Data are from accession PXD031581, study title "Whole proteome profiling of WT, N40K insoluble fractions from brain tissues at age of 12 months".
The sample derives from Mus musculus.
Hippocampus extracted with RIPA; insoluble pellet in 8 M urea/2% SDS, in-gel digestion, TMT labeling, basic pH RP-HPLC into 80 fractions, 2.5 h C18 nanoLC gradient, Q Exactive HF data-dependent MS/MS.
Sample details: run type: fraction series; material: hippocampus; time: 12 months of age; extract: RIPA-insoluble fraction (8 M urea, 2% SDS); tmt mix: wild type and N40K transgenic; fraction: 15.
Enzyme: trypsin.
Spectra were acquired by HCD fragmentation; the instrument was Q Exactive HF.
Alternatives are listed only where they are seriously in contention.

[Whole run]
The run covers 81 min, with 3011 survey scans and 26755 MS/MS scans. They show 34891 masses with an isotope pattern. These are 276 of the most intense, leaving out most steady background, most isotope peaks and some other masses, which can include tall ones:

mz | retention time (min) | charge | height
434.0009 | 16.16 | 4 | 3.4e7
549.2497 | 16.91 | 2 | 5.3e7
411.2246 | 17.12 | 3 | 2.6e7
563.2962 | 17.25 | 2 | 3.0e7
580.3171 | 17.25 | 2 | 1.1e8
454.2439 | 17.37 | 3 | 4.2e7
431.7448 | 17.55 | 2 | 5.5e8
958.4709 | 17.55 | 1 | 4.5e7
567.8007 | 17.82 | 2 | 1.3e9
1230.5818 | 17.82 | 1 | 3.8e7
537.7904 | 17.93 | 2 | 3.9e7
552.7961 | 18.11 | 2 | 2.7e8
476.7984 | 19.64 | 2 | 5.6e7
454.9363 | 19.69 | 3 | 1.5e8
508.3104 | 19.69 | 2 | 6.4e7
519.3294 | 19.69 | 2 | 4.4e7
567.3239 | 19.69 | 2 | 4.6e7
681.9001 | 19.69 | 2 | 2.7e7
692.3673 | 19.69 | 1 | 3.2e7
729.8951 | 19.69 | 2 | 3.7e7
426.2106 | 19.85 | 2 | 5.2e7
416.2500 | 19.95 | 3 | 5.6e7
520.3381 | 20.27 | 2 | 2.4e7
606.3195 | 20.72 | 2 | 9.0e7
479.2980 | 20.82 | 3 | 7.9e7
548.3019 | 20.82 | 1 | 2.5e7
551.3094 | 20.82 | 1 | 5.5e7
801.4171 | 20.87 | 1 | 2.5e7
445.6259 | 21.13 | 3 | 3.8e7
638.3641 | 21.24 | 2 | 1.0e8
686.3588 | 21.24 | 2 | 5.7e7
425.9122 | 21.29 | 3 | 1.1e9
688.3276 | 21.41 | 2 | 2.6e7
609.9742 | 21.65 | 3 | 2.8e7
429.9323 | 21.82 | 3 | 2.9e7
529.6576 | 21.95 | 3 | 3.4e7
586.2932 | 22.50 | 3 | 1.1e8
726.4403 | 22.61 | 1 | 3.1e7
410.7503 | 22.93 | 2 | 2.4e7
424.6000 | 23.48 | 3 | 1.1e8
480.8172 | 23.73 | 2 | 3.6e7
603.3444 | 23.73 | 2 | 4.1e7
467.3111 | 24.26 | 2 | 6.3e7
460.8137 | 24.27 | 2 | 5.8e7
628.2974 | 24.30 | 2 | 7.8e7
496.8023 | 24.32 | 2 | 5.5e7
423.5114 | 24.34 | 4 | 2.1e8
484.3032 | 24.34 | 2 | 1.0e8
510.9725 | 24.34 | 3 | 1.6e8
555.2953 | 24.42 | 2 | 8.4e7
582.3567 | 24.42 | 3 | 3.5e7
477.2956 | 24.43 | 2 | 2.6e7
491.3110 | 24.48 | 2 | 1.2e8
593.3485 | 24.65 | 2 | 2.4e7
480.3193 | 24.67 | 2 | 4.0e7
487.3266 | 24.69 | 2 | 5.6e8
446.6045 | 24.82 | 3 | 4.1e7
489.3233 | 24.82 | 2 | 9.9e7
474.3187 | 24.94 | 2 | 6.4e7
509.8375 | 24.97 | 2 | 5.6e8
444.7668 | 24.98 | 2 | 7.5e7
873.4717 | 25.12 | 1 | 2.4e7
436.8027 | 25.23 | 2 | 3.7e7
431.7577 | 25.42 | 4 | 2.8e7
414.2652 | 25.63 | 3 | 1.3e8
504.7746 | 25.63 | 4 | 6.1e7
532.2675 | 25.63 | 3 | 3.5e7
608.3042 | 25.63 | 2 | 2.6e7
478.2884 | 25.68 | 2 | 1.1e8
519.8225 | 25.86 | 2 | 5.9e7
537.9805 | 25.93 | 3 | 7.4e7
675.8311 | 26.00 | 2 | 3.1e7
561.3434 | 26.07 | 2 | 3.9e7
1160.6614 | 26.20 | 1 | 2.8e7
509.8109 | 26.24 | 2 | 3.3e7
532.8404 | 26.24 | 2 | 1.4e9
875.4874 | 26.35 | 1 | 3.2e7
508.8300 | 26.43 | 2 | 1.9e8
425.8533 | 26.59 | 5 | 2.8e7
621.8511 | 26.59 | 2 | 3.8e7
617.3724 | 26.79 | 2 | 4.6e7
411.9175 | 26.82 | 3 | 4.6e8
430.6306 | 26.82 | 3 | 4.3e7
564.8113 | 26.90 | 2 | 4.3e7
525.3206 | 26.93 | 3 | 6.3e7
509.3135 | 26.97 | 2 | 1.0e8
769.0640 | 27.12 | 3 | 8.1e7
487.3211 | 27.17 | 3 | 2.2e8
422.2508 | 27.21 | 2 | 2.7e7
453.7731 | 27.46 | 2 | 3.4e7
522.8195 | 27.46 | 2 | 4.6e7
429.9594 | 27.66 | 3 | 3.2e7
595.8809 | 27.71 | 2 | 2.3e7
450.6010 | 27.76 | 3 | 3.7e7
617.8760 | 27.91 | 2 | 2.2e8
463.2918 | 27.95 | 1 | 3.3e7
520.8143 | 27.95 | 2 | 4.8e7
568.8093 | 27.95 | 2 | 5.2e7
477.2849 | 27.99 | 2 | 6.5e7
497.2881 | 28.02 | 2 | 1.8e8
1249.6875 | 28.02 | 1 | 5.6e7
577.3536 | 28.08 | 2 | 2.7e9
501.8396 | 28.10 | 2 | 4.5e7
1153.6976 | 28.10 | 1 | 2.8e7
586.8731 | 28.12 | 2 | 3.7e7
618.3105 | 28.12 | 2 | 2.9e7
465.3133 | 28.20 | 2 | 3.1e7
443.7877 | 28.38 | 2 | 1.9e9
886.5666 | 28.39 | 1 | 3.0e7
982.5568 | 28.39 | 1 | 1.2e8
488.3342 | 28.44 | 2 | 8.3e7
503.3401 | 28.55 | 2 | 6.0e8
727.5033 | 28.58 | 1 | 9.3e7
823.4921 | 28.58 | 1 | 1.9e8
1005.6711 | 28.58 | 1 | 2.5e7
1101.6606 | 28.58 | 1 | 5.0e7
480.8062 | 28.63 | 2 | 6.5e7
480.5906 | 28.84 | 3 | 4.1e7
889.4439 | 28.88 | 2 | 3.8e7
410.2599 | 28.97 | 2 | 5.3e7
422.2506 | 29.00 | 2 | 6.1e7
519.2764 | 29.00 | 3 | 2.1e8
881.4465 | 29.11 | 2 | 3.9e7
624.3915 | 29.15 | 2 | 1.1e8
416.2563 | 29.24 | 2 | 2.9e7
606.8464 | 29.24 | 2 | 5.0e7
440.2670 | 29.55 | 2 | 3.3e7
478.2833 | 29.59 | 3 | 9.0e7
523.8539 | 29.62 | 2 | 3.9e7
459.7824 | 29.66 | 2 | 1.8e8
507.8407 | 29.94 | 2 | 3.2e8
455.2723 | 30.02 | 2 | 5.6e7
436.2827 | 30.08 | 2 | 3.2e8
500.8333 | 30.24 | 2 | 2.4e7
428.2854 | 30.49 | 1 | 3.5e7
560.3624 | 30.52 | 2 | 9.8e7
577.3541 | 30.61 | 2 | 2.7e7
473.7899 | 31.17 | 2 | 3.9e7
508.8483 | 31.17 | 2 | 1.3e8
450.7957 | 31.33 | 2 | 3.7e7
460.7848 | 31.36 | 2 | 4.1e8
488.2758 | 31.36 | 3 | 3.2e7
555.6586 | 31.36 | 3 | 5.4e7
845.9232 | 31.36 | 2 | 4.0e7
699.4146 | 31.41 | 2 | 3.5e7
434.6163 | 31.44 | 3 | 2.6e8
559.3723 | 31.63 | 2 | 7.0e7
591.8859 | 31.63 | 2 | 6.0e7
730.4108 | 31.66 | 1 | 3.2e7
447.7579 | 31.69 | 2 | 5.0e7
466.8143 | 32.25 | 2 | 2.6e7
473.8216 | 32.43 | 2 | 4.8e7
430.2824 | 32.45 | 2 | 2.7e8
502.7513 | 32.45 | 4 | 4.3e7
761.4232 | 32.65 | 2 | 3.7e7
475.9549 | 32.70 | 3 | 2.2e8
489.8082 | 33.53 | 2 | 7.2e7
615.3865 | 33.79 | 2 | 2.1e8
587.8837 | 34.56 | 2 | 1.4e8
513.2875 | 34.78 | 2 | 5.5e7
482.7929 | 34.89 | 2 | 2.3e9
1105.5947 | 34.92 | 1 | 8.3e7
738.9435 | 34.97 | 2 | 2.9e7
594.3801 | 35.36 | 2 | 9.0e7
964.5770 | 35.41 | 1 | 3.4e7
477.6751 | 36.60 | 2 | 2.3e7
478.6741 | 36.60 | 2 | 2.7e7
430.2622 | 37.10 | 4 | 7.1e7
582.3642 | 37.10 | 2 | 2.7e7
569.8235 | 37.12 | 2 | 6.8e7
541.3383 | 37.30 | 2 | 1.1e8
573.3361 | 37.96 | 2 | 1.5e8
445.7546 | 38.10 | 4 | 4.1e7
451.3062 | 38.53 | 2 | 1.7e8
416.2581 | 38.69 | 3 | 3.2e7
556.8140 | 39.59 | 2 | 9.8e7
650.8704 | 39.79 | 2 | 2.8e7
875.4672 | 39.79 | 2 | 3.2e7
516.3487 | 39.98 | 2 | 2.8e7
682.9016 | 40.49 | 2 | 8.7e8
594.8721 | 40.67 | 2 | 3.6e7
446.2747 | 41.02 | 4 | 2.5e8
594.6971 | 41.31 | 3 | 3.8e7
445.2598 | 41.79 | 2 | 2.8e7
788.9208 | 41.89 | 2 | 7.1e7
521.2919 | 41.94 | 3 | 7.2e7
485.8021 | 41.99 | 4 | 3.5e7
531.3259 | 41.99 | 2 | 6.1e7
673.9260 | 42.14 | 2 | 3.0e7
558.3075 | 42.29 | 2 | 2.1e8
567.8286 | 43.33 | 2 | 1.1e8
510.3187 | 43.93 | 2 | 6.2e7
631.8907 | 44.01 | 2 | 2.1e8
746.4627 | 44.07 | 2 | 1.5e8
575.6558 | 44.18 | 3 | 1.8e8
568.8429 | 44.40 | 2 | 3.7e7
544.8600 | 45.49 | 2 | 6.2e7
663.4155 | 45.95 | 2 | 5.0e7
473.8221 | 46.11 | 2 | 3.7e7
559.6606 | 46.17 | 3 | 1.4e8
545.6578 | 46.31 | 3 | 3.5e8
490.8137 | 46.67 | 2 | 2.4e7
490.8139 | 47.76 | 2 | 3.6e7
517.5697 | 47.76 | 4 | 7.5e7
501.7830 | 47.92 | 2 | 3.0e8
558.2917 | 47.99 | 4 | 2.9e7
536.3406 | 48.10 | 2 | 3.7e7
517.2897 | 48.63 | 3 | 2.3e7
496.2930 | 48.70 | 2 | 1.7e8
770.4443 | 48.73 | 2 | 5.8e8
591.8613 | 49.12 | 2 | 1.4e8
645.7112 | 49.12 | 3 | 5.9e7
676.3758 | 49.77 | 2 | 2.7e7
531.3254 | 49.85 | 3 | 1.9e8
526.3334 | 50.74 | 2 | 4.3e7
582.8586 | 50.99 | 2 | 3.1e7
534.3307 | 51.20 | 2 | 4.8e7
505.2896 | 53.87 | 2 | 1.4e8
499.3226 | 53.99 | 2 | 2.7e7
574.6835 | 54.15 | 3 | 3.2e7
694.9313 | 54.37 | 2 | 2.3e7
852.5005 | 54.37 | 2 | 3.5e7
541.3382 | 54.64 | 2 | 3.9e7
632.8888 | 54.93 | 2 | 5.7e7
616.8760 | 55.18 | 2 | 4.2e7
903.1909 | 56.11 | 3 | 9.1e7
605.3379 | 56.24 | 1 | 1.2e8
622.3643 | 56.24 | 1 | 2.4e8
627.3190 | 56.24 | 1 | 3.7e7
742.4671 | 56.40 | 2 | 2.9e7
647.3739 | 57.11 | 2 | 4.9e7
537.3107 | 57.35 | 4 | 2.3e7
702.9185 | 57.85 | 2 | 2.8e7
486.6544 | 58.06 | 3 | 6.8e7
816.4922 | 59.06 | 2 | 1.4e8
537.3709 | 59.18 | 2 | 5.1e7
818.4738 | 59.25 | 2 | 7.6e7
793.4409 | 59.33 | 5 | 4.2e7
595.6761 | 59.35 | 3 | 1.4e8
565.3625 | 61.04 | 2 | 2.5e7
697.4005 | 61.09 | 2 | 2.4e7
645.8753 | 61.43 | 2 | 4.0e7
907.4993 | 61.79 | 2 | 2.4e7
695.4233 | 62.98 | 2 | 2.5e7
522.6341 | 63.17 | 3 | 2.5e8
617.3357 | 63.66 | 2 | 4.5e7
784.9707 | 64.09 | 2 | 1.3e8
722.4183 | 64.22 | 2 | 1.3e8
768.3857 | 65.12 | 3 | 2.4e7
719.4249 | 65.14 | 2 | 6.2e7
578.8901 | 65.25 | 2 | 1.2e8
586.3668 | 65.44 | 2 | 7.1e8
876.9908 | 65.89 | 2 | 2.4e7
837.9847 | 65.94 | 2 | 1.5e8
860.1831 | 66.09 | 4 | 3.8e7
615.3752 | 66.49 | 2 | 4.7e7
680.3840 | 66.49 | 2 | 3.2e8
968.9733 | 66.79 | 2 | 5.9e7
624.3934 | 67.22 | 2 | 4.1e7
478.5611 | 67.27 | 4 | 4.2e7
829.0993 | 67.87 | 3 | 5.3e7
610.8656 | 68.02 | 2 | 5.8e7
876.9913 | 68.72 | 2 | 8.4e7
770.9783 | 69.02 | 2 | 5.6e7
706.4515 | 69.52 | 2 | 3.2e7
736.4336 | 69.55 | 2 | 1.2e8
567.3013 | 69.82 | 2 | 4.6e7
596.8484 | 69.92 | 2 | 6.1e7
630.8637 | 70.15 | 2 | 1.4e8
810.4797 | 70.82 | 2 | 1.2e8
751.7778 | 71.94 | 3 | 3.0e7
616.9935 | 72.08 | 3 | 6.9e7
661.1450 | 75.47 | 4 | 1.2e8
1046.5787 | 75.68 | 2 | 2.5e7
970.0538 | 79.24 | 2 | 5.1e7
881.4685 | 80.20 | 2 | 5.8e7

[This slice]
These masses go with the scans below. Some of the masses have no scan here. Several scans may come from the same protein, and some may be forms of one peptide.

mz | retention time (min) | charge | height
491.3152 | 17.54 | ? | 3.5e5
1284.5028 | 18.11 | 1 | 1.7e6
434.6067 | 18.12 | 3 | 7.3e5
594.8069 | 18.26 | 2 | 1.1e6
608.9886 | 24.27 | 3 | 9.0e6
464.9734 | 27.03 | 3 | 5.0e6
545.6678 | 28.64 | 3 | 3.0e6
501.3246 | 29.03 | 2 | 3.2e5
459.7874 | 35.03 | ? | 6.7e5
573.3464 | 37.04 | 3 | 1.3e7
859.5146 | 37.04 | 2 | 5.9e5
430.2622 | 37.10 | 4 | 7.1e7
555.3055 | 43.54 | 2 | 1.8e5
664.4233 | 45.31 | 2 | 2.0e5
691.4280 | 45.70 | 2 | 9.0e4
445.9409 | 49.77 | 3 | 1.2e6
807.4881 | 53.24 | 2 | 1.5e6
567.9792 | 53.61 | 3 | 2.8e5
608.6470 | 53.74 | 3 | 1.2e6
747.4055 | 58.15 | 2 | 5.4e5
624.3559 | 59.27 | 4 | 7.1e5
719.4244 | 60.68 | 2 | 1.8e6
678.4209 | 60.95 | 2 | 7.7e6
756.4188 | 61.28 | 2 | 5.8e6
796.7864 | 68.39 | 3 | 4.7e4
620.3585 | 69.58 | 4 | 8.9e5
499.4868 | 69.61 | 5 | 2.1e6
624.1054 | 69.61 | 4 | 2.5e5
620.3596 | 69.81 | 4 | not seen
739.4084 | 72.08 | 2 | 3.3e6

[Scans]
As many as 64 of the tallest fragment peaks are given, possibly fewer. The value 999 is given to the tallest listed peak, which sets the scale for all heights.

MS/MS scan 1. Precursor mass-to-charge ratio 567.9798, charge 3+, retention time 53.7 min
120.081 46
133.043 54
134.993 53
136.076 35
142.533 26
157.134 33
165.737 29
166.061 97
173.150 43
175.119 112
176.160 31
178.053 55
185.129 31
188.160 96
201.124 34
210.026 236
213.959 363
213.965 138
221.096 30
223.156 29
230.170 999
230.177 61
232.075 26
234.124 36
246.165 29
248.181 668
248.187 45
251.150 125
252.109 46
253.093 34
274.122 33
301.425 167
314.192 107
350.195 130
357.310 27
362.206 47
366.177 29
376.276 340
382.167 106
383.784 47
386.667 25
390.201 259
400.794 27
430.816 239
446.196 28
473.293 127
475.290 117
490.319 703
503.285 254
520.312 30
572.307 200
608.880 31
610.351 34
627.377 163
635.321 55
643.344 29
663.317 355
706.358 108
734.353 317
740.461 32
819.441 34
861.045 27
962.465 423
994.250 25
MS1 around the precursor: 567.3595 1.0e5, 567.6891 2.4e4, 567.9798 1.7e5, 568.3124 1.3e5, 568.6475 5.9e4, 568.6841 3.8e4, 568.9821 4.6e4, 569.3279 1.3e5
Interpreted peaks:
376.28 y1 +K[TMT6plex]
490.32 y2 +N
627.38 y3 +H
314.19 y3++
740.46 y4 +I
520.31 y7++ +AID
390.20 b1 +[TMT6plex]-C[Carbamidomethyl]
503.29 b2 +L
663.32 b3 +C[Carbamidomethyl]
734.35 b4 +A
962.47 b6 +ID
473.29 y2-NH3
610.35 y3-NH3
362.21 a1
475.29 a2
635.32 a3
706.36 a4
157.13 int(AI-CO)
185.13 int(AI)
223.16 int(IH-CO)
232.08 int(C[Carbamidomethyl]A)
251.15 int(IH)
252.11 int(HN)
274.12 int(LC[Carbamidomethyl])
366.18 int(DIH)
133.04 imm(C(cam))
230.17 intact tag
Likeliest peptide: [TMT6plex]-C[Carbamidomethyl]LC[Carbamidomethyl]AIDIHNK[TMT6plex] [99%]
Source protein: Ergosterol biosynthetic protein 28 homolog (Erg28, Q9ERY9)

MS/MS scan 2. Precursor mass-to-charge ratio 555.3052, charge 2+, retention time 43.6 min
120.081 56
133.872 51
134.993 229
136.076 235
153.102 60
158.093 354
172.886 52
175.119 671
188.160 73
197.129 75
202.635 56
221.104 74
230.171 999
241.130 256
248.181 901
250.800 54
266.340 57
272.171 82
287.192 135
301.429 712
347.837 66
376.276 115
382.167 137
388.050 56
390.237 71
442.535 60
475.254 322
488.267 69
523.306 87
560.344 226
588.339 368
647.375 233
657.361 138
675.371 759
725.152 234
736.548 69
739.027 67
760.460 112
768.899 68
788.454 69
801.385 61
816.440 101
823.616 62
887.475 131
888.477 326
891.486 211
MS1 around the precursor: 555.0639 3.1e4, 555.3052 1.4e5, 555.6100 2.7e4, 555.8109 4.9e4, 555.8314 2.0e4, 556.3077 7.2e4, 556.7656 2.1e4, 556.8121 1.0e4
Interpreted peaks:
175.12 y1 +R
287.19 b1 +[TMT6plex]-G
475.25 b3 +MG
588.34 b4 +L
675.37 b5 +S
788.45 b6 +L
158.09 y1-NH3
657.36 b5-H2O
390.24 a2
560.34 a4
647.38 a5
760.46 a6
523.31 precursor-CH4SO++
230.17 intact tag
Likeliest peptide: [TMT6plex]-GMGLSLM[Oxidation]R [99%]
Source protein: Fatty acid synthase (Fasn, P19096)

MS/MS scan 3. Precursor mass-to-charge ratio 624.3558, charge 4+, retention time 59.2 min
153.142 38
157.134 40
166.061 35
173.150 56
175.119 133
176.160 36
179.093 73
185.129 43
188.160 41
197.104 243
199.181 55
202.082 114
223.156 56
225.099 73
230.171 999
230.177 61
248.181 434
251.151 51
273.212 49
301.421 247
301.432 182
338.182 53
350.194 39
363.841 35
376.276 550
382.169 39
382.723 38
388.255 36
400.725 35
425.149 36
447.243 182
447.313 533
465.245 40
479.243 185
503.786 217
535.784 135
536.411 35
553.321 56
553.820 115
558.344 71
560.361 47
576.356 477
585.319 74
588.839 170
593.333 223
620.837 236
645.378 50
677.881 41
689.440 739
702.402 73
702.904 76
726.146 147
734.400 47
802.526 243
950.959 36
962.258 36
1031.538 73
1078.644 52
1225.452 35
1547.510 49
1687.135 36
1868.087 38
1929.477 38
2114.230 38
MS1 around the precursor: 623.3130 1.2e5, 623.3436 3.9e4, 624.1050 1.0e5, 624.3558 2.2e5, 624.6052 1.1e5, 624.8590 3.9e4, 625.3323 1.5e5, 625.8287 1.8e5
Interpreted peaks:
376.28 y1 +K[TMT6plex]
447.31 y2 +A
576.36 y3 +E
689.44 y4 +L
802.53 y5 +L
479.24 b6++
535.78 b7++ +I
585.32 b8++ +V
620.84 b9++ +A
734.40 b11++ +LN
558.34 y3-H2O
338.18 int(SHL)
230.17 intact tag
Likeliest peptide: [TMT6plex]-RAM[Oxidation]SHEIVALNSHLLEAK[TMT6plex] isolated at M+1 [95%]
Source protein: Brain-enriched guanylate kinase-associated protein (Begain, Q68EF6)

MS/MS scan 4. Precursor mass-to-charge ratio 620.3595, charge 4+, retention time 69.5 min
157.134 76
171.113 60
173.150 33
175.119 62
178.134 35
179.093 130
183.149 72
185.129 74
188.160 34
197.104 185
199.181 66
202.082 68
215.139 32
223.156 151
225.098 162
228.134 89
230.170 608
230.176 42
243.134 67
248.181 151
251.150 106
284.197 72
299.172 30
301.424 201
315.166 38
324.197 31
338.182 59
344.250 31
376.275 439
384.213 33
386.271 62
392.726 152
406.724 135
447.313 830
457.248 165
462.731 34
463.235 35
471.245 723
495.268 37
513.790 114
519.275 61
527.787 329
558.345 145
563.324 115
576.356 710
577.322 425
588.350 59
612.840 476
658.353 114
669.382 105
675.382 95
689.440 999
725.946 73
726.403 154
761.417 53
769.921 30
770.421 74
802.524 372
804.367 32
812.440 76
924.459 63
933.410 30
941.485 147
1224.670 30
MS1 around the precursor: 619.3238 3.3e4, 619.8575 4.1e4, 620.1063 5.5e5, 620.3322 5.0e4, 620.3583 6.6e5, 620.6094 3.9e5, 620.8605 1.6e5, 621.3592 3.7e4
Interpreted peaks:
376.28 y1 +K[TMT6plex]
447.31 y2 +A
576.36 y3 +E
689.44 y4 +L
802.52 y5 +L
386.27 b1 +[TMT6plex]-R
588.35 b3 +AM
675.38 b4 +S
812.44 b5 +H
406.72 b5++
941.49 b6 +E
471.25 b6++
527.79 b7++ +I
577.32 b8++ +V
1224.67 b9 +A
612.84 b9++
669.38 b10++ +L
726.40 b11++ +N
769.92 b12++ +S
558.35 y3-H2O
658.35 b4-NH3
924.46 b6-NH3
462.73 b6-NH3++
519.28 b7-NH3++
157.13 int(AL-CO)
171.11 int(VA)
185.13 int(AL)
197.10 int(SH-CO)
202.08 int(NS)
215.14 int(EI-CO)
223.16 int(HL-CO)
225.10 int(SH)
228.13 int(LN)
243.13 int(EI)
251.15 int(HL)
284.20 int(IVA)
299.17 int(ALN)
315.17 int(LNS)
338.18 int(SHL)
230.17 intact tag
463.24 b6-NH3++ iso1
770.42 b12++ iso1
Likeliest peptide: [TMT6plex]-RAMSHEIVALNSHLLEAK[TMT6plex] isolated at M+1 [99%]
Source protein: Brain-enriched guanylate kinase-associated protein (Begain, Q68EF6)

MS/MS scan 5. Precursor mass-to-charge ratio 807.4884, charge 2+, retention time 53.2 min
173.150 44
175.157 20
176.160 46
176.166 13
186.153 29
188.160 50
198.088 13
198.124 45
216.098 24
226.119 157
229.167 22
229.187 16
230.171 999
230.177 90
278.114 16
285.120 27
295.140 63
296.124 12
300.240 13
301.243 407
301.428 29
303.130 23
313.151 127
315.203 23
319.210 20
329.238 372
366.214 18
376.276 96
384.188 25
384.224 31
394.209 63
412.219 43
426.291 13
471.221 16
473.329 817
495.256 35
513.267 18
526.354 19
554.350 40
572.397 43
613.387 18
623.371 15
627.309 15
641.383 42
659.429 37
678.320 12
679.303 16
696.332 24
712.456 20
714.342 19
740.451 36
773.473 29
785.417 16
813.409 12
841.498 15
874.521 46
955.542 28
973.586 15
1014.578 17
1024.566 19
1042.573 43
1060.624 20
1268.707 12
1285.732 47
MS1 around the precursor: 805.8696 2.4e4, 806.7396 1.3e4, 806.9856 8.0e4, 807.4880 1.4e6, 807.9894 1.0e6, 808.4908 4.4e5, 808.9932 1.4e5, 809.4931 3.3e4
Interpreted peaks:
376.28 y1 +K[TMT6plex]
473.33 y2 +P
572.40 y3 +V
659.43 y4 +S
773.47 y5 +N
874.52 y6 +T
973.59 y7 +V
1060.62 y8 +S
1285.73 y10 +PQ
329.24 b1 +[TMT6plex]-V
426.29 b2 +P
554.35 b3 +Q
641.38 b4 +S
740.45 b5 +V
841.50 b6 +T
955.54 b7 +N
1042.57 b8 +S
1268.71 y10-NH3
623.37 b4-H2O
1024.57 b8-H2O
301.24 a1
526.35 a3
613.39 a4
712.46 a5
1014.58 a8
198.09 int(QS-H2O)
198.12 int(PQ-CO)
216.10 int(QS)
226.12 int(PQ)
285.12 int(TNS-H2O)
295.14 int(PQS-H2O)
303.13 int(TNS)
313.15 int(PQS)
412.22 int(PQSV)
513.27 int(PQSVT)
627.31 int(PQSVTN)
230.17 intact tag
Likeliest peptide: [TMT6plex]-VPQSVTNSVPK[TMT6plex] [99%]
Source protein: Rho GTPase-activating protein 32 (Arhgap32, Q811P8)

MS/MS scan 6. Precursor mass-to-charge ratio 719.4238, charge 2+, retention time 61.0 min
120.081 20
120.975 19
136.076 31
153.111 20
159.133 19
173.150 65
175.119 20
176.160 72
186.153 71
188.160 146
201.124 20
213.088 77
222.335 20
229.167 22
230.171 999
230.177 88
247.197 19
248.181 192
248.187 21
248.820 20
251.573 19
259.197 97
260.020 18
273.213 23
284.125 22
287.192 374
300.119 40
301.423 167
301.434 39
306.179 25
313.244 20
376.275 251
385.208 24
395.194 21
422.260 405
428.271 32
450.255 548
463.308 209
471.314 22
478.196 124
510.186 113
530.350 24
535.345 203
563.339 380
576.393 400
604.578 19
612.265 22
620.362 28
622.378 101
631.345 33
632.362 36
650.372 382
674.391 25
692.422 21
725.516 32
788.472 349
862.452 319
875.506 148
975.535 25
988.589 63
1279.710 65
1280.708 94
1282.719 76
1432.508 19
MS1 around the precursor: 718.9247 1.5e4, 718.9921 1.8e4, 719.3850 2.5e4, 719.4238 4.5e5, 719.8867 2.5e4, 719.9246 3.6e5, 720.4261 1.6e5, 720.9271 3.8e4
Interpreted peaks:
376.28 y1 +K[TMT6plex]
463.31 y2 +S
576.39 y3 +L
788.47 y5 +PD
875.51 y6 +S
988.59 y7 +L
287.19 b1 +[TMT6plex]-G
450.26 b2 +Y
563.34 b3 +L
650.37 b4 +S
862.45 b6 +PD
975.54 b7 +L
674.39 y4-NH3
632.36 b4-H2O
259.20 a1
422.26 a2
535.35 a3
622.38 a4
201.12 int(LS)
213.09 int(PD)
300.12 int(SPD)
136.08 imm(Y)
230.17 intact tag
Likeliest peptide: [TMT6plex]-GYLSPDLSK[TMT6plex] [99%]
Source protein: Serine/threonine-protein kinase A-Raf (Araf, P04627) (or a close relative)

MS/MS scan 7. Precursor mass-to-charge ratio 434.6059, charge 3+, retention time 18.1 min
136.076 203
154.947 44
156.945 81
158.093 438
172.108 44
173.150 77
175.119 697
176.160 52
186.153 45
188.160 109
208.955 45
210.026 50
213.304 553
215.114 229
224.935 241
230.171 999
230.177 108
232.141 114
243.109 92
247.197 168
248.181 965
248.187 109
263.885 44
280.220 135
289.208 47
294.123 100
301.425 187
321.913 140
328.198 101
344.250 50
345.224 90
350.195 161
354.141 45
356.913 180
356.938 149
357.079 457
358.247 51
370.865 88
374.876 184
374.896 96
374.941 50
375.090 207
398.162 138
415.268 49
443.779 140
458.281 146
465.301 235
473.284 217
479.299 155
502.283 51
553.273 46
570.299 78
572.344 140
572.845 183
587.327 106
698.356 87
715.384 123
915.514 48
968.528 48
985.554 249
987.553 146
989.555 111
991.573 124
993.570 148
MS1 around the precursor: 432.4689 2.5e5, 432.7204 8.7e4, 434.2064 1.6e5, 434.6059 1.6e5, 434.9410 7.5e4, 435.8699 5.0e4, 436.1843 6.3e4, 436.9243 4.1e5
Interpreted peaks:
175.12 y1 +R
232.14 y2 +G
345.22 y3 +I
473.28 y5 +GA
587.33 y6 +N
715.38 y7 +Q
358.25 b2++ +[TMT6plex]-K[TMT6plex]Q
415.27 b3++ +N
443.78 b4++ +G
479.30 b5++ +A
158.09 y1-NH3
215.11 y2-NH3
328.20 y3-NH3
570.30 y6-NH3
698.36 y7-NH3
243.11 int(NGA)
230.17 intact tag
Likeliest peptide: [TMT6plex]-K[TMT6plex]QNGAIGR [99%]
Source protein: ATP-dependent RNA helicase DHX15 (Dhx15, O35286)

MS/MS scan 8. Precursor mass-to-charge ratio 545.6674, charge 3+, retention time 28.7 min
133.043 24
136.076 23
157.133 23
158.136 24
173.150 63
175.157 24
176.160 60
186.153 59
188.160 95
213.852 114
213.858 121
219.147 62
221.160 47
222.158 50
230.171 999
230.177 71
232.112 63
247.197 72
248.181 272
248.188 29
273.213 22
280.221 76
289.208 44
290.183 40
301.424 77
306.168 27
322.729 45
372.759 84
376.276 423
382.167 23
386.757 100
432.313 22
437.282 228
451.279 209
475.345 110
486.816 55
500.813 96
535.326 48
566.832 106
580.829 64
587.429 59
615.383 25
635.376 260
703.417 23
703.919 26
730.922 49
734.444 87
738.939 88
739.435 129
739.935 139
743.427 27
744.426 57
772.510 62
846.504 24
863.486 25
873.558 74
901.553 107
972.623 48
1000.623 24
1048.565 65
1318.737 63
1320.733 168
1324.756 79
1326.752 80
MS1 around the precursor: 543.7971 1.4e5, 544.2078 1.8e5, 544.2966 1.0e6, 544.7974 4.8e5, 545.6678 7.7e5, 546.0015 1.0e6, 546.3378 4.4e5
Interpreted peaks:
376.28 y1 +K[TMT6plex]
475.35 y2 +V
635.38 y3 +C[Carbamidomethyl]
734.44 y4 +V
863.49 y5 +E
1048.57 y7 +GQ
587.43 b1 +[TMT6plex]-K[TMT6plex]
322.73 b2++ +G
772.51 b3 +Q
386.76 b3++
901.55 b4 +E
451.28 b4++
1000.62 b5 +V
500.81 b5++
580.83 b6++ +C[Carbamidomethyl]
873.56 a4
972.62 a5
133.04 imm(C(cam))
230.17 intact tag
Likeliest peptide: [TMT6plex]-K[TMT6plex]GQEVC[Carbamidomethyl]VK[TMT6plex] [99%]
Source protein: Eukaryotic translation initiation factor 5B (Eif5b, Q05D44)

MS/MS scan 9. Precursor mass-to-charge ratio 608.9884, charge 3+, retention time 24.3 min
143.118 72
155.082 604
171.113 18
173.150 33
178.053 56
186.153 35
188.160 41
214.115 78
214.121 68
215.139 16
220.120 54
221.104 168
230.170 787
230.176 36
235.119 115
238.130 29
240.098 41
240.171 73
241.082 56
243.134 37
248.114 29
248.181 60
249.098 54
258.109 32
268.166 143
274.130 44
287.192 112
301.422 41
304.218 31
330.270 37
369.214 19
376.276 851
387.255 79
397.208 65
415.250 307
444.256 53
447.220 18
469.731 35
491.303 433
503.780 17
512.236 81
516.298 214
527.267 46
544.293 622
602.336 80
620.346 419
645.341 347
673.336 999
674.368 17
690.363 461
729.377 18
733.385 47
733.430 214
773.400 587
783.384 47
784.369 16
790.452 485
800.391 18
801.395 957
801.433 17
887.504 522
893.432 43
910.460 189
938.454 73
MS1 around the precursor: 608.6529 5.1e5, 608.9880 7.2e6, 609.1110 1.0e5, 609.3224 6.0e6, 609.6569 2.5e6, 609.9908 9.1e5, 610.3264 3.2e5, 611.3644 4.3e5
Interpreted peaks:
376.28 y1 +K[TMT6plex]
491.30 y2 +D
620.35 y3 +E
733.43 y4 +L
790.45 y5 +G
887.50 y6 +P
444.26 y6++
287.19 b1 +[TMT6plex]-G
415.25 b2 +Q
544.29 b3 +E
673.34 b4 +E
801.40 b5 +Q
938.45 b6 +H
469.73 b6++
602.34 y3-H2O
503.78 y7-H2O++
527.27 b3-NH3
783.38 b5-H2O
784.37 b5-NH3
387.26 a2
516.30 a3
645.34 a4
773.40 a5
910.46 a6
143.12 int(GL-CO)
155.08 int(PG)
171.11 int(GL)
215.14 int(LE-CO)
235.12 int(HP)
240.10 int(QE-H2O)
243.13 int(LE)
258.11 int(QE)
268.17 int(PGL)
397.21 int(PGLE)
512.24 int(PGLED)
230.17 intact tag
Likeliest peptide: [TMT6plex]-GQEEQHPGLEDK[TMT6plex] [99%]
Source protein: Reticulon-1 (Rtn1, Q8K0T0)

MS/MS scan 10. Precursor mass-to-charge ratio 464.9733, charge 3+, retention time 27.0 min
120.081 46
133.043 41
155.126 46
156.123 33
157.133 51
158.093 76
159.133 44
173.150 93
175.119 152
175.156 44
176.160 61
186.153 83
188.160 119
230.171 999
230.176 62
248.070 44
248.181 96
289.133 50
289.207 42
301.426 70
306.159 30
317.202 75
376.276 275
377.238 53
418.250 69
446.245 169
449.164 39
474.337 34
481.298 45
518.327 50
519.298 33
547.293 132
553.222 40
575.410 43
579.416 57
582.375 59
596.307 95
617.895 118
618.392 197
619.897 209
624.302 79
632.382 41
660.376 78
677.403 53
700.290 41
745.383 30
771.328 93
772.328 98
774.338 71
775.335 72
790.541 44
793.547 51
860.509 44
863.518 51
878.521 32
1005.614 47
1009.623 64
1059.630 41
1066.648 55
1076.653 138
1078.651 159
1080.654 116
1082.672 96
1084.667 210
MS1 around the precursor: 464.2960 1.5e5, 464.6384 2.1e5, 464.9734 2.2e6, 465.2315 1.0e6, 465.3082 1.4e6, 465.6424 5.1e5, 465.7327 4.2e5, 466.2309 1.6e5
Interpreted peaks: none
Likeliest peptide: no peptide assigned

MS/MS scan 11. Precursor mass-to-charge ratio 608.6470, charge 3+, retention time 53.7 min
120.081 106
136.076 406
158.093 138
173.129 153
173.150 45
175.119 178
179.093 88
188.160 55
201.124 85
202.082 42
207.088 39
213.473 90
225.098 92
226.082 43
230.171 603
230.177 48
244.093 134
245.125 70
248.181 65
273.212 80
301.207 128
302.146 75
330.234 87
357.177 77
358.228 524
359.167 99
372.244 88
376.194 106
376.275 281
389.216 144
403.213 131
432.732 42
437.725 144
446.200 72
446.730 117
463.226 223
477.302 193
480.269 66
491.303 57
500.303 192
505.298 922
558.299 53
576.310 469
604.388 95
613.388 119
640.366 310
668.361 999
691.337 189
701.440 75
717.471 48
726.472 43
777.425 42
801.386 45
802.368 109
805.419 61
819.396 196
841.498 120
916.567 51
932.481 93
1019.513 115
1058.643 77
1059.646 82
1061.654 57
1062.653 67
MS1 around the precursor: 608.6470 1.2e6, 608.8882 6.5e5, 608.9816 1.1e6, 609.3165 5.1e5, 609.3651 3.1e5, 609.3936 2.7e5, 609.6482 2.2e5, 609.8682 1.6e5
Interpreted peaks:
175.12 y1 +R
376.19 y4 +GGS
463.23 y5 +S
576.31 y6 +L
691.34 y7 +D
819.40 y8 +Q
932.48 y9 +I
1019.51 y10 +S
358.23 b1 +[TMT6plex]-Q
505.30 b2 +F
668.36 b3 +Y
805.42 b4 +H
403.21 b4++
446.73 b5++ +S
158.09 y1-NH3
245.13 y2-NH3
302.15 y3-NH3
359.17 y4-NH3
446.20 y5-NH3
558.30 y6-H2O
801.39 y8-H2O
802.37 y8-NH3
437.73 b5-H2O++
330.23 a1
477.30 a2
640.37 a3
777.43 a4
173.13 int(SI-CO)
201.12 int(SI)
202.08 int(SGG)
207.09 int(HS-H2O)
225.10 int(HS)
244.09 int(QD)
357.18 int(IQD)
120.08 imm(F)
136.08 imm(Y)
230.17 intact tag
Likeliest peptide: [TMT6plex]-QFYHSIQDLSGGSR [99%]
Source protein: Serine/threonine-protein kinase A-Raf (Araf, P04627)

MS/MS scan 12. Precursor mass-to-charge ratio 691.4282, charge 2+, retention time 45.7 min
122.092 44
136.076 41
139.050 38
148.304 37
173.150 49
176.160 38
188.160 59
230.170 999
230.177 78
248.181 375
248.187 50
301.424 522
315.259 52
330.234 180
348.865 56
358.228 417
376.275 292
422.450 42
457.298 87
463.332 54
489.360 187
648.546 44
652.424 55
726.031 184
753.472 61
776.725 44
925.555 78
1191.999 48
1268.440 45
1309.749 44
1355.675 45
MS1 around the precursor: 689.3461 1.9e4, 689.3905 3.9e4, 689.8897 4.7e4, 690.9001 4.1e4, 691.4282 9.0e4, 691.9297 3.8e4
Interpreted peaks:
376.28 y1 +K[TMT6plex]
489.36 y2 +I
652.42 y3 +Y
753.47 y4 +T
925.56 y6 +AT
358.23 b1 +[TMT6plex]-Q
457.30 b2 +V
330.23 a1
136.08 imm(Y)
230.17 intact tag
Likeliest peptide: [TMT6plex]-QVATTYIK[TMT6plex] [99%]
Source protein: Thyrotropin-releasing hormone-degrading ectoenzyme (Trhde, Q8K093)

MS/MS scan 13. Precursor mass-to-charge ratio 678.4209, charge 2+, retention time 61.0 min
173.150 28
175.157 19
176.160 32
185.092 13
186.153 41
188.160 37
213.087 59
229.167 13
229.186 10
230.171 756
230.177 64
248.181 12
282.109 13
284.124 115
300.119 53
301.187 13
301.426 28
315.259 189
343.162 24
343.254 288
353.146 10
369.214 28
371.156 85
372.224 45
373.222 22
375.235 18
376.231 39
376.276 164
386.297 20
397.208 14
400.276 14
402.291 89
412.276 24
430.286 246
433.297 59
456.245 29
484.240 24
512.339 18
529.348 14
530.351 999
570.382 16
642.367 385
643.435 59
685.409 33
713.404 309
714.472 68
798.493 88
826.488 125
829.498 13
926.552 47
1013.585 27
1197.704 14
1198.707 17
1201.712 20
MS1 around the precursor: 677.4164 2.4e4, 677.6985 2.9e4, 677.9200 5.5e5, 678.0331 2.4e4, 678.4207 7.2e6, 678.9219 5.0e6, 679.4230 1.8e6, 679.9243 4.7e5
Interpreted peaks:
376.28 y1 +K[TMT6plex]
433.30 y2 +G
530.35 y3 +P
643.44 y4 +I
714.47 y5 +A
829.50 y6 +D
926.55 y7 +P
1013.59 y8 +S
343.25 b1 +[TMT6plex]-L
430.29 b2 +S
642.37 b4 +PD
713.40 b5 +A
826.49 b6 +I
512.34 y3-H2O
412.28 b2-H2O
315.26 a1
402.29 a2
685.41 a5
798.49 a6
185.09 int(SP)
213.09 int(PD)
282.11 int(SPD-H2O)
284.12 int(PDA)
300.12 int(SPD)
371.16 int(SPDA)
397.21 int(PDAI)
230.17 intact tag
Likeliest peptide: [TMT6plex]-LSPDAIPGK[TMT6plex] [99%]
Source protein: Fatty acid synthase (Fasn, P19096)

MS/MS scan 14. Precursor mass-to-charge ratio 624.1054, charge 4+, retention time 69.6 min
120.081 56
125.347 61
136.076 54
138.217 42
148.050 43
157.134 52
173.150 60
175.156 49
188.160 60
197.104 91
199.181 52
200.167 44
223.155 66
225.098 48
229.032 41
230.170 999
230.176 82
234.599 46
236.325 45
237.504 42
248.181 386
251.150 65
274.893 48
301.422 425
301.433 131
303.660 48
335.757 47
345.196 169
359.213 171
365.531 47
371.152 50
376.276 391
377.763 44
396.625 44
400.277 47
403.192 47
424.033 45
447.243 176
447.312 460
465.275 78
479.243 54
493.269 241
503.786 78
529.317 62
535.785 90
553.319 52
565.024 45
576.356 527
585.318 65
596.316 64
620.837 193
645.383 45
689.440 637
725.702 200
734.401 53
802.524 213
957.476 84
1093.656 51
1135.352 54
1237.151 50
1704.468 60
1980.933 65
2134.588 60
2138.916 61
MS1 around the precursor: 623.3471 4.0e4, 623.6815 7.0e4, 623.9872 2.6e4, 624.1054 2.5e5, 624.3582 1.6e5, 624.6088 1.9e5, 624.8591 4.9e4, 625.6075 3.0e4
Interpreted peaks:
376.28 y1 +K[TMT6plex]
447.31 y2 +A
576.36 y3 +E
689.44 y4 +L
802.52 y5 +L
957.48 b6
479.24 b6++
535.79 b7++ +I
585.32 b8++ +V
620.84 b9++ +A
734.40 b11++ +LN
230.17 intact tag
Likeliest peptide: [TMT6plex]-RAM[Oxidation]SHEIVALNSHLLEAK[TMT6plex] [99%]
Source protein: Brain-enriched guanylate kinase-associated protein (Begain, Q68EF6)

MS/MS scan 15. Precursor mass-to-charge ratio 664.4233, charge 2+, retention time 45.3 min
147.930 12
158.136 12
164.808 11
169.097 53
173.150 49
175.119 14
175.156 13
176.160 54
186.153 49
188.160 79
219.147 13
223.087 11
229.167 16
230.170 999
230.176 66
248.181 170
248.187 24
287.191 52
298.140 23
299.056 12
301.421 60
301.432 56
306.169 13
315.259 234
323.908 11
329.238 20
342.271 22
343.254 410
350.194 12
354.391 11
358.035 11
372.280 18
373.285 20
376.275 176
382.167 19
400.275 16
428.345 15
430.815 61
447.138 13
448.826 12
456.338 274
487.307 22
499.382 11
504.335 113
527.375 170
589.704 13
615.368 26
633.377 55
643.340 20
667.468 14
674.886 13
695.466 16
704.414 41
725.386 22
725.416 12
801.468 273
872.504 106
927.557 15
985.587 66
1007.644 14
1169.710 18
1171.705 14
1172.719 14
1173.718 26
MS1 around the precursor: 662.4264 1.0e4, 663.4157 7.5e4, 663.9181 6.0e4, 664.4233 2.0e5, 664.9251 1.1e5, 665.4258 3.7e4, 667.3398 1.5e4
Interpreted peaks:
376.28 y1 +K[TMT6plex]
504.34 y2 +Q
633.38 y3 +E
704.41 y4 +A
801.47 y5 +P
872.50 y6 +A
985.59 y7 +I
343.25 b1 +[TMT6plex]-I
456.34 b2 +I
527.38 b3 +A
695.47 b5 +PA
487.31 y2-NH3
615.37 y3-H2O
315.26 a1
428.35 a2
499.38 a3
667.47 a5
169.10 int(AP)
298.14 int(PAE)
230.17 intact tag
Likeliest peptide: [TMT6plex]-IIAPAEQK[TMT6plex] [99%]
Source protein: Cytoplasmic dynein 2 heavy chain 1 (Dync2h1, Q45VK7)

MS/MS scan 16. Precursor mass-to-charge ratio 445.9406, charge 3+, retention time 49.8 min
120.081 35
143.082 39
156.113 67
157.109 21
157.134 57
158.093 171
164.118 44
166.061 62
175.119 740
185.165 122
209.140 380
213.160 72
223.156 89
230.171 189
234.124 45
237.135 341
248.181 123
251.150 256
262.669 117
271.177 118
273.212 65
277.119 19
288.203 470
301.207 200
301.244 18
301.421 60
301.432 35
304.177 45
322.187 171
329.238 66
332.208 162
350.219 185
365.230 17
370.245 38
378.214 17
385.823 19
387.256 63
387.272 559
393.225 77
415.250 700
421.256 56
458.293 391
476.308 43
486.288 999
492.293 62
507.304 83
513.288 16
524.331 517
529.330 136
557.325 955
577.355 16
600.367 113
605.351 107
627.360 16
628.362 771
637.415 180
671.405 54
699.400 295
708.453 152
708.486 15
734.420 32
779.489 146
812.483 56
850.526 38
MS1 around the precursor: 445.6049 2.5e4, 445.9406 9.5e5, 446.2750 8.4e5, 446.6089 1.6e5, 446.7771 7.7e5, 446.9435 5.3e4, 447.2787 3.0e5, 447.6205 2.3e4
Interpreted peaks:
175.12 y1 +R
288.20 y2 +L
387.27 y3 +V
524.33 y4 +H
262.67 y4++
637.42 y5 +L
708.45 y6 +A
779.49 y7 +A
850.53 y8 +A
301.21 b1 +[TMT6plex]-A
415.25 b2 +N
486.29 b3 +A
557.33 b4 +A
628.36 b5 +A
699.40 b6 +A
812.48 b7 +L
157.11 y1-H2O
158.09 y1-NH3
271.18 y2-NH3
370.25 y3-NH3
507.30 y4-NH3
273.21 a1
387.26 a2
458.29 a3
529.33 a4
600.37 a5
671.41 a6
143.08 int(AA)
185.17 int(VL-CO)
209.14 int(HV-CO)
213.16 int(VL)
223.16 int(LH-CO)
237.14 int(HV)
251.15 int(LH)
322.19 int(ALH)
350.22 int(LHV)
393.23 int(AALH)
421.26 int(ALHV)
230.17 intact tag
Likeliest peptide: [TMT6plex]-ANAAAALHVLR [99%]
Source protein: Ras and Rab interactor 1 (Rin1, Q921Q7)

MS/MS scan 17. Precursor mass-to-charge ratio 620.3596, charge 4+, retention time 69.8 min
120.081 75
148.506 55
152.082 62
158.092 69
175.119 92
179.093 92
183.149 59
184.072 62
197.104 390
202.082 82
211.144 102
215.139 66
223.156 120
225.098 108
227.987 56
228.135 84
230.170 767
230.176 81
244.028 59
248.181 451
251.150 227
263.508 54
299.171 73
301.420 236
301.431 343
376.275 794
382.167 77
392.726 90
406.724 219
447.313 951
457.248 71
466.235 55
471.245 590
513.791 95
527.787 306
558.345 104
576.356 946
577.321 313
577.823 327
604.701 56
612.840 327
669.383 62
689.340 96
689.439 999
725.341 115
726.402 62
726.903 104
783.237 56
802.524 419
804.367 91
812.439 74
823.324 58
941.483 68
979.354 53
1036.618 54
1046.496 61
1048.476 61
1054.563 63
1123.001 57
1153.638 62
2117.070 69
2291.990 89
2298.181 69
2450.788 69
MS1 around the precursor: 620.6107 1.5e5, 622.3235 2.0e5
Interpreted peaks:
376.28 y1 +K[TMT6plex]
447.31 y2 +A
576.36 y3 +E
689.44 y4 +L
802.52 y5 +L
812.44 b5
406.72 b5++
941.48 b6 +E
471.25 b6++
1054.56 b7 +I
527.79 b7++
1153.64 b8 +V
577.32 b8++
612.84 b9++ +A
669.38 b10++ +L
726.40 b11++ +N
558.35 y3-H2O
184.07 int(NS-H2O)
197.10 int(SH-CO)
202.08 int(NS)
223.16 int(HL-CO)
225.10 int(SH)
228.14 int(LN)
251.15 int(HL)
299.17 int(ALN)
230.17 intact tag
577.82 b8++ iso1
726.90 b11++ iso1
Likeliest peptide: [TMT6plex]-RAMSHEIVALNSHLLEAK[TMT6plex] isolated at M+1 [99%]
Source protein: Brain-enriched guanylate kinase-associated protein (Begain, Q68EF6)

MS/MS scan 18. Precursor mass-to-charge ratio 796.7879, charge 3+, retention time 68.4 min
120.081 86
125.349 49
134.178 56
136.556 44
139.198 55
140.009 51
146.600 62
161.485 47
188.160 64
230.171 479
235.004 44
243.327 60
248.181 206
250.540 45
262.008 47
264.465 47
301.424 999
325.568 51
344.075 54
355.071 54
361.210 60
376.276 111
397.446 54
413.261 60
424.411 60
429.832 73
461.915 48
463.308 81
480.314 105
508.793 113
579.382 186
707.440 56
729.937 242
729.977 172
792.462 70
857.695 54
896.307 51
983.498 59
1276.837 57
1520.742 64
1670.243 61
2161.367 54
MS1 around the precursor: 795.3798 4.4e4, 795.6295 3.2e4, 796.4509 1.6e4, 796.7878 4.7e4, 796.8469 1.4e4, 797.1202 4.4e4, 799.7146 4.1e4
Interpreted peaks:
376.28 y1 +K[TMT6plex]
463.31 y2 +S
792.46 y5 +SLE
480.31 b2 +[TMT6plex]-HL
579.38 b3 +V
707.44 b4 +Q
230.17 intact tag
Likeliest peptide: [TMT6plex]-HLVQTQYLPSQASLESK[TMT6plex] isolated at M+1 [80%]
Source protein: FERM domain-containing protein 7 (Frmd7, A2AD83), if the peptide is right

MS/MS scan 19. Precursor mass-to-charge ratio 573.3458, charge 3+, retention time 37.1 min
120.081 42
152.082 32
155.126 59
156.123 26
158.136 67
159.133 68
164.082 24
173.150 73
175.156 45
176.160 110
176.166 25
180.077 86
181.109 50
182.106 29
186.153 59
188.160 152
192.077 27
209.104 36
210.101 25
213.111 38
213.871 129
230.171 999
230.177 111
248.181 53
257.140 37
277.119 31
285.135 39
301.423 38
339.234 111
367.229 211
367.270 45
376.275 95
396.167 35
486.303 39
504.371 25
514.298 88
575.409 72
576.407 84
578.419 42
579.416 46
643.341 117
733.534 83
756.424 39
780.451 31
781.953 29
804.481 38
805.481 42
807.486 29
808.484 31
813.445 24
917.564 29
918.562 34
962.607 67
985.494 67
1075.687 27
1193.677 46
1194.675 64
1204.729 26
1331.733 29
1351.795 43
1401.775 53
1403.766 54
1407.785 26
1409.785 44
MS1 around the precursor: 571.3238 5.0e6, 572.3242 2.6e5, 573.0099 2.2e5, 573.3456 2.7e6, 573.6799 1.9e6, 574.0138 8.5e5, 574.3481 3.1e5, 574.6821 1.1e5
Interpreted peaks:
376.28 y1 +K[TMT6plex]
733.53 y2 +K[TMT6plex]
367.27 y2++
962.61 y5 +GGD
1075.69 y6 +L
1204.73 y7 +E
1351.80 y8 +F
367.23 b1 +[TMT6plex]-H
514.30 b2 +F
643.34 b3 +E
756.42 b4 +L
813.45 b5 +G
985.49 b7 +GD
339.23 a1
486.30 a2
120.08 imm(F)
230.17 intact tag
Likeliest peptide: [TMT6plex]-HFELGGDK[TMT6plex]K[TMT6plex] [99%]
Source protein: Large ribosomal subunit protein eL42 (Rpl36a, P83882)

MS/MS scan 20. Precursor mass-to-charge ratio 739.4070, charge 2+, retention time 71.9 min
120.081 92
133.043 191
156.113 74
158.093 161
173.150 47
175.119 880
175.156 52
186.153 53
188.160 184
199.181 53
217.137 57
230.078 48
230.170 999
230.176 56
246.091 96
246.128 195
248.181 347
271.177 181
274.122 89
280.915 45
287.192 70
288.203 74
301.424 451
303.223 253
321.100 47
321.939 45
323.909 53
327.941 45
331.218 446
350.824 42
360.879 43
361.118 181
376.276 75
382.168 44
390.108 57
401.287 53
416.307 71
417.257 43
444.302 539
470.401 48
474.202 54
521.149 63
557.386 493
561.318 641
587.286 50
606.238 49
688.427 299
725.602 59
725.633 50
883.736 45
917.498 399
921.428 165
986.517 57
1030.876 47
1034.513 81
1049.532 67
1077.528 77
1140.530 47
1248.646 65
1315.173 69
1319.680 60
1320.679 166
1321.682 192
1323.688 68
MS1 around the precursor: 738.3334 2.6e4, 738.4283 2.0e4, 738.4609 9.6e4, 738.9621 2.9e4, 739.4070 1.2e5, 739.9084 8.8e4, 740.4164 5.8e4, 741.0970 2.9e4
Interpreted peaks:
175.12 y1 +R
288.20 y2 +I
401.29 y3 +I
561.32 y4 +C[Carbamidomethyl]
921.43 y7 +MND
1034.51 y8 +I
331.22 b1 +[TMT6plex]-T
444.30 b2 +I
557.39 b3 +I
688.43 b4 +M
917.50 b6 +ND
1077.53 b7 +C[Carbamidomethyl]
158.09 y1-NH3
271.18 y2-NH3
303.22 a1
416.31 a2
1049.53 a7
230.08 int(ND)
246.09 int(MN)
246.13 int(C[Carbamidomethyl]I-CO)
274.12 int(C[Carbamidomethyl]I)
361.12 int(MND)
390.11 int(NDC[Carbamidomethyl])
474.20 int(IMND)
521.15 int(MNDC[Carbamidomethyl])
133.04 imm(C(cam))
230.17 intact tag
Likeliest peptide: [TMT6plex]-TIIMNDC[Carbamidomethyl]IIR [99%]
Source protein: Dynactin subunit 5 (Dctn5, Q9QZB9)

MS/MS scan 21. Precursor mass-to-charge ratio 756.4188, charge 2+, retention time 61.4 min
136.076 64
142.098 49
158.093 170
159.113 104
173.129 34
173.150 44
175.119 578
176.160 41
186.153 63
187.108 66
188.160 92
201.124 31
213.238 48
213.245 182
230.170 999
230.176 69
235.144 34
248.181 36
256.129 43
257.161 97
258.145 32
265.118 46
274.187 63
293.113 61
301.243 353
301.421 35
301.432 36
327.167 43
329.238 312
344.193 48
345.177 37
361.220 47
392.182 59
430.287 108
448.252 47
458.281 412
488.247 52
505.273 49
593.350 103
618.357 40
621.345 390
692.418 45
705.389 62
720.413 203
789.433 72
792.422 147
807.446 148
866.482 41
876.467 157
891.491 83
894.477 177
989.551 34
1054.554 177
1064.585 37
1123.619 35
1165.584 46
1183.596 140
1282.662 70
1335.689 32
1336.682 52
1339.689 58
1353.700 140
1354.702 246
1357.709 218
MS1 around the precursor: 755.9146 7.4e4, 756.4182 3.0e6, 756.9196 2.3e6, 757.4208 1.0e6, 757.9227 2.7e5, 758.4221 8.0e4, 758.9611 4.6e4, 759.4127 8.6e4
Interpreted peaks:
175.12 y1 +R
274.19 y2 +V
361.22 y3 +S
448.25 y4 +S
505.27 y5 +G
618.36 y6 +L
705.39 y7 +S
792.42 y8 +S
891.49 y9 +V
1054.55 y10 +Y
1183.60 y11 +E
329.24 b1 +[TMT6plex]-V
458.28 b2 +E
621.35 b3 +Y
720.41 b4 +V
807.45 b5 +S
894.48 b6 +S
1064.59 b8 +LG
158.09 y1-NH3
257.16 y2-NH3
344.19 y3-NH3
488.25 y5-NH3
1165.58 y11-H2O
789.43 b5-H2O
876.47 b6-H2O
989.55 b7-H2O
301.24 a1
430.29 a2
593.35 a3
692.42 a4
866.48 a6
159.11 int(VS-CO)
173.13 int(SL-CO)
187.11 int(VS)
201.12 int(SL)
258.15 int(SLG)
265.12 int(EY-CO)
293.11 int(EY)
345.18 int(SSLG)
392.18 int(EYV)
136.08 imm(Y)
230.17 intact tag
Likeliest peptide: [TMT6plex]-VEYVSSLGSSVR [99%]
Source protein: Rho GTPase-activating protein 32 (Arhgap32, Q811P8)

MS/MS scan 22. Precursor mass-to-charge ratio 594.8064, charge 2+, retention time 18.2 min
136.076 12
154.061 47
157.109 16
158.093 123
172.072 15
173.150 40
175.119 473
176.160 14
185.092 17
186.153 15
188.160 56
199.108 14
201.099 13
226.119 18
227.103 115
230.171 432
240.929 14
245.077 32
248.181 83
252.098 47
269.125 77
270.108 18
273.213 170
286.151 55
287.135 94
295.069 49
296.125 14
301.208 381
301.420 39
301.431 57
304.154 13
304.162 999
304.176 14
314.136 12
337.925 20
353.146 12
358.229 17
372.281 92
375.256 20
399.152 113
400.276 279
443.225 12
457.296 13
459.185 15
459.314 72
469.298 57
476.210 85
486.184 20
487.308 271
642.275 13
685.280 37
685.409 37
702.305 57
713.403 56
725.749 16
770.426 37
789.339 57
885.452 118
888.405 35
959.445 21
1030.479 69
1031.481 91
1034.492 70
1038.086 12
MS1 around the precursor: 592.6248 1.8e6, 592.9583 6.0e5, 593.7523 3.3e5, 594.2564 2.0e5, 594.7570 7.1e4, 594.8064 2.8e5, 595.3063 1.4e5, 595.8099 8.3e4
Interpreted peaks:
175.12 y1 +R
304.16 y2 +E
476.21 y4 +GD
702.31 y6 +PE
789.34 y7 +S
888.41 y8 +V
301.21 b1 +[TMT6plex]-A
400.28 b2 +V
487.31 b3 +S
713.40 b5 +PE
770.43 b6 +G
885.45 b7 +D
157.11 y1-H2O
158.09 y1-NH3
286.15 y2-H2O
287.14 y2-NH3
459.19 y4-NH3
685.28 y6-NH3
469.30 b3-H2O
273.21 a1
372.28 a2
459.31 a3
685.41 a5
185.09 int(SP)
199.11 int(PE-CO)
227.10 int(PE)
245.08 int(DE)
296.13 int(SPE-H2O)
314.14 int(SPE)
399.15 int(PEGD)
230.17 intact tag
Likeliest peptide: [TMT6plex]-AVSPEGDER [99%]
Source protein: Rho GTPase-activating protein 32 (Arhgap32, Q811P8)

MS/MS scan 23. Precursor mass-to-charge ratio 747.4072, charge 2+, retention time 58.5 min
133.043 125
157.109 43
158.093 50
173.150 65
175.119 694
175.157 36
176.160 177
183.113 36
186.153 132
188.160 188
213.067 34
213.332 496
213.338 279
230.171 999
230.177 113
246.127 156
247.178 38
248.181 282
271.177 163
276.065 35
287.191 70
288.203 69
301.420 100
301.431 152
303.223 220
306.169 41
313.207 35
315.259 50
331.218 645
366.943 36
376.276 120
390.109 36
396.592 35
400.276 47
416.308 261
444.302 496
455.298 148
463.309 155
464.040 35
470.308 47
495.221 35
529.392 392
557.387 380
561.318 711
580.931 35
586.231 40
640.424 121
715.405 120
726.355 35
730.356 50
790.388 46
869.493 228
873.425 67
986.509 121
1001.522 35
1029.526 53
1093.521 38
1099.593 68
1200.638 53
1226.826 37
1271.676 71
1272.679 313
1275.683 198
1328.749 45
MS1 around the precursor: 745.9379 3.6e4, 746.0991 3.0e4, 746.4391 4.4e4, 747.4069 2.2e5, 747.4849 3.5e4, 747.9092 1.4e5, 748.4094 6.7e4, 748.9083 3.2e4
Compared with scan 20, the neutral mass is about 16.00 Da heavier. The peaks in common include that scan's b1, b2, b3, y1, y2 and y4. Shifted by that mass: that scan's b7 to 1093.52.
Interpreted peaks:
175.12 y1 +R
288.20 y2 +I
561.32 y4 +C[Carbamidomethyl]I
790.39 y6 +ND
331.22 b1 +[TMT6plex]-T
444.30 b2 +I
557.39 b3 +I
1093.52 b7
157.11 y1-H2O
158.09 y1-NH3
271.18 y2-NH3
873.43 y7-CH4SO
986.51 y8-CH4SO
1099.59 y9-CH4SO
640.42 b4-CH4SO
869.49 b6-CH4SO
1029.53 b7-CH4SO
303.22 a1
416.31 a2
529.39 a3
715.41 precursor-CH4SO++
276.07 int(DC[Carbamidomethyl])
390.11 int(NDC[Carbamidomethyl])
133.04 imm(C(cam))
230.17 intact tag
Likeliest peptide: [TMT6plex]-TIIM[Oxidation]NDC[Carbamidomethyl]IIR [99%]
Source protein: Dynactin subunit 5 (Dctn5, Q9QZB9)

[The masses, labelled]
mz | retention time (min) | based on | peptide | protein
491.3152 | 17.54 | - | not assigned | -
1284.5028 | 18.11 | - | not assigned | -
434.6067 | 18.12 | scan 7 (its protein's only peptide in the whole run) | [TMT6plex]-K[TMT6plex]QNGAIGR | Dhx15 (rests on one peptide)
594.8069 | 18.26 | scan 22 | [TMT6plex]-AVSPEGDER | Arhgap32
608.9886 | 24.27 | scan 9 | [TMT6plex]-GQEEQHPGLEDK[TMT6plex] | Rtn1
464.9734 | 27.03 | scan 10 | not assigned | -
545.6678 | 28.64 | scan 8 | [TMT6plex]-K[TMT6plex]GQEVC[Carbamidomethyl]VK[TMT6plex] | Eif5b
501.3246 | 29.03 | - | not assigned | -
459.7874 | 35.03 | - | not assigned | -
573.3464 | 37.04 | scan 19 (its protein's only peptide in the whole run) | [TMT6plex]-HFELGGDK[TMT6plex]K[TMT6plex] | Rpl36a (rests on one peptide)
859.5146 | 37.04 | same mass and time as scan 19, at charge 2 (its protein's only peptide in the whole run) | [TMT6plex]-HFELGGDK[TMT6plex]K[TMT6plex] | Rpl36a (rests on one peptide)
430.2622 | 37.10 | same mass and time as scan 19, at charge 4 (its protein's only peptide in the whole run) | [TMT6plex]-HFELGGDK[TMT6plex]K[TMT6plex] | Rpl36a (rests on one peptide)
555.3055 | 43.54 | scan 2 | [TMT6plex]-GMGLSLM[Oxidation]R | Fasn
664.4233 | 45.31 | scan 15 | [TMT6plex]-IIAPAEQK[TMT6plex] | Dync2h1
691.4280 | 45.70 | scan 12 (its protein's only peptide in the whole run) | [TMT6plex]-QVATTYIK[TMT6plex] | Trhde (rests on one peptide)
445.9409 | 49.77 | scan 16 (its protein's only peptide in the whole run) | [TMT6plex]-ANAAAALHVLR | Rin1 (rests on one peptide)
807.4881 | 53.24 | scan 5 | [TMT6plex]-VPQSVTNSVPK[TMT6plex] | Arhgap32
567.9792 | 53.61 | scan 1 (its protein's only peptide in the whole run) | [TMT6plex]-C[Carbamidomethyl]LC[Carbamidomethyl]AIDIHNK[TMT6plex] | Erg28 (rests on one peptide)
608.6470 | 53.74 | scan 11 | [TMT6plex]-QFYHSIQDLSGGSR | Araf
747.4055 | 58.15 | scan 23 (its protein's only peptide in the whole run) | [TMT6plex]-TIIM[Oxidation]NDC[Carbamidomethyl]IIR | Dctn5 (rests on one peptide)
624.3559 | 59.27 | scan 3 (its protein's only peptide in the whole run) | [TMT6plex]-RAM[Oxidation]SHEIVALNSHLLEAK[TMT6plex] isolated at M+1 | Begain (rests on one peptide)
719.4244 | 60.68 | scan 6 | [TMT6plex]-GYLSPDLSK[TMT6plex] | Araf (or a close relative)
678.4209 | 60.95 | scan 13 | [TMT6plex]-LSPDAIPGK[TMT6plex] | Fasn
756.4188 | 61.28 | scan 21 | [TMT6plex]-VEYVSSLGSSVR | Arhgap32
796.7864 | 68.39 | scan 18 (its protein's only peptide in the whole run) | [TMT6plex]-HLVQTQYLPSQASLESK[TMT6plex] isolated at M+1 (uncertain) | Frmd7, if the peptide is right (rests on one peptide)
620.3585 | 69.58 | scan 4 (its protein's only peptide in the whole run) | [TMT6plex]-RAMSHEIVALNSHLLEAK[TMT6plex] isolated at M+1 | Begain (rests on one peptide)
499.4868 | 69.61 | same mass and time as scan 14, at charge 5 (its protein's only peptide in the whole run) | [TMT6plex]-RAM[Oxidation]SHEIVALNSHLLEAK[TMT6plex] | Begain (rests on one peptide)
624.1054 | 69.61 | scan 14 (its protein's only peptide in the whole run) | [TMT6plex]-RAM[Oxidation]SHEIVALNSHLLEAK[TMT6plex] | Begain (rests on one peptide)
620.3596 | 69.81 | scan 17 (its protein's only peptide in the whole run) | [TMT6plex]-RAMSHEIVALNSHLLEAK[TMT6plex] isolated at M+1 | Begain (rests on one peptide)
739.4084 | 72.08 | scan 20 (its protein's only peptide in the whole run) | [TMT6plex]-TIIMNDC[Carbamidomethyl]IIR | Dctn5 (rests on one peptide)

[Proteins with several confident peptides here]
- Scans 2 and 13: 2 peptides of Fatty acid synthase (Fasn, P19096). These scans cover residues 505-512 and 1576-1584 of its 2504 residues.
- Scans 5, 21 and 22: 3 peptides of Rho GTPase-activating protein 32 (Arhgap32, Q811P8). These scans cover residues 323-333, 1558-1569 and 1821-1829 of its 2089 residues.
- Scans 6 and 11: 2 peptides of Serine/threonine-protein kinase A-Raf (Araf, P04627). These scans cover residues 153-166 and 523-531 of its 604 residues. 1 of the peptides could also come from a close relative.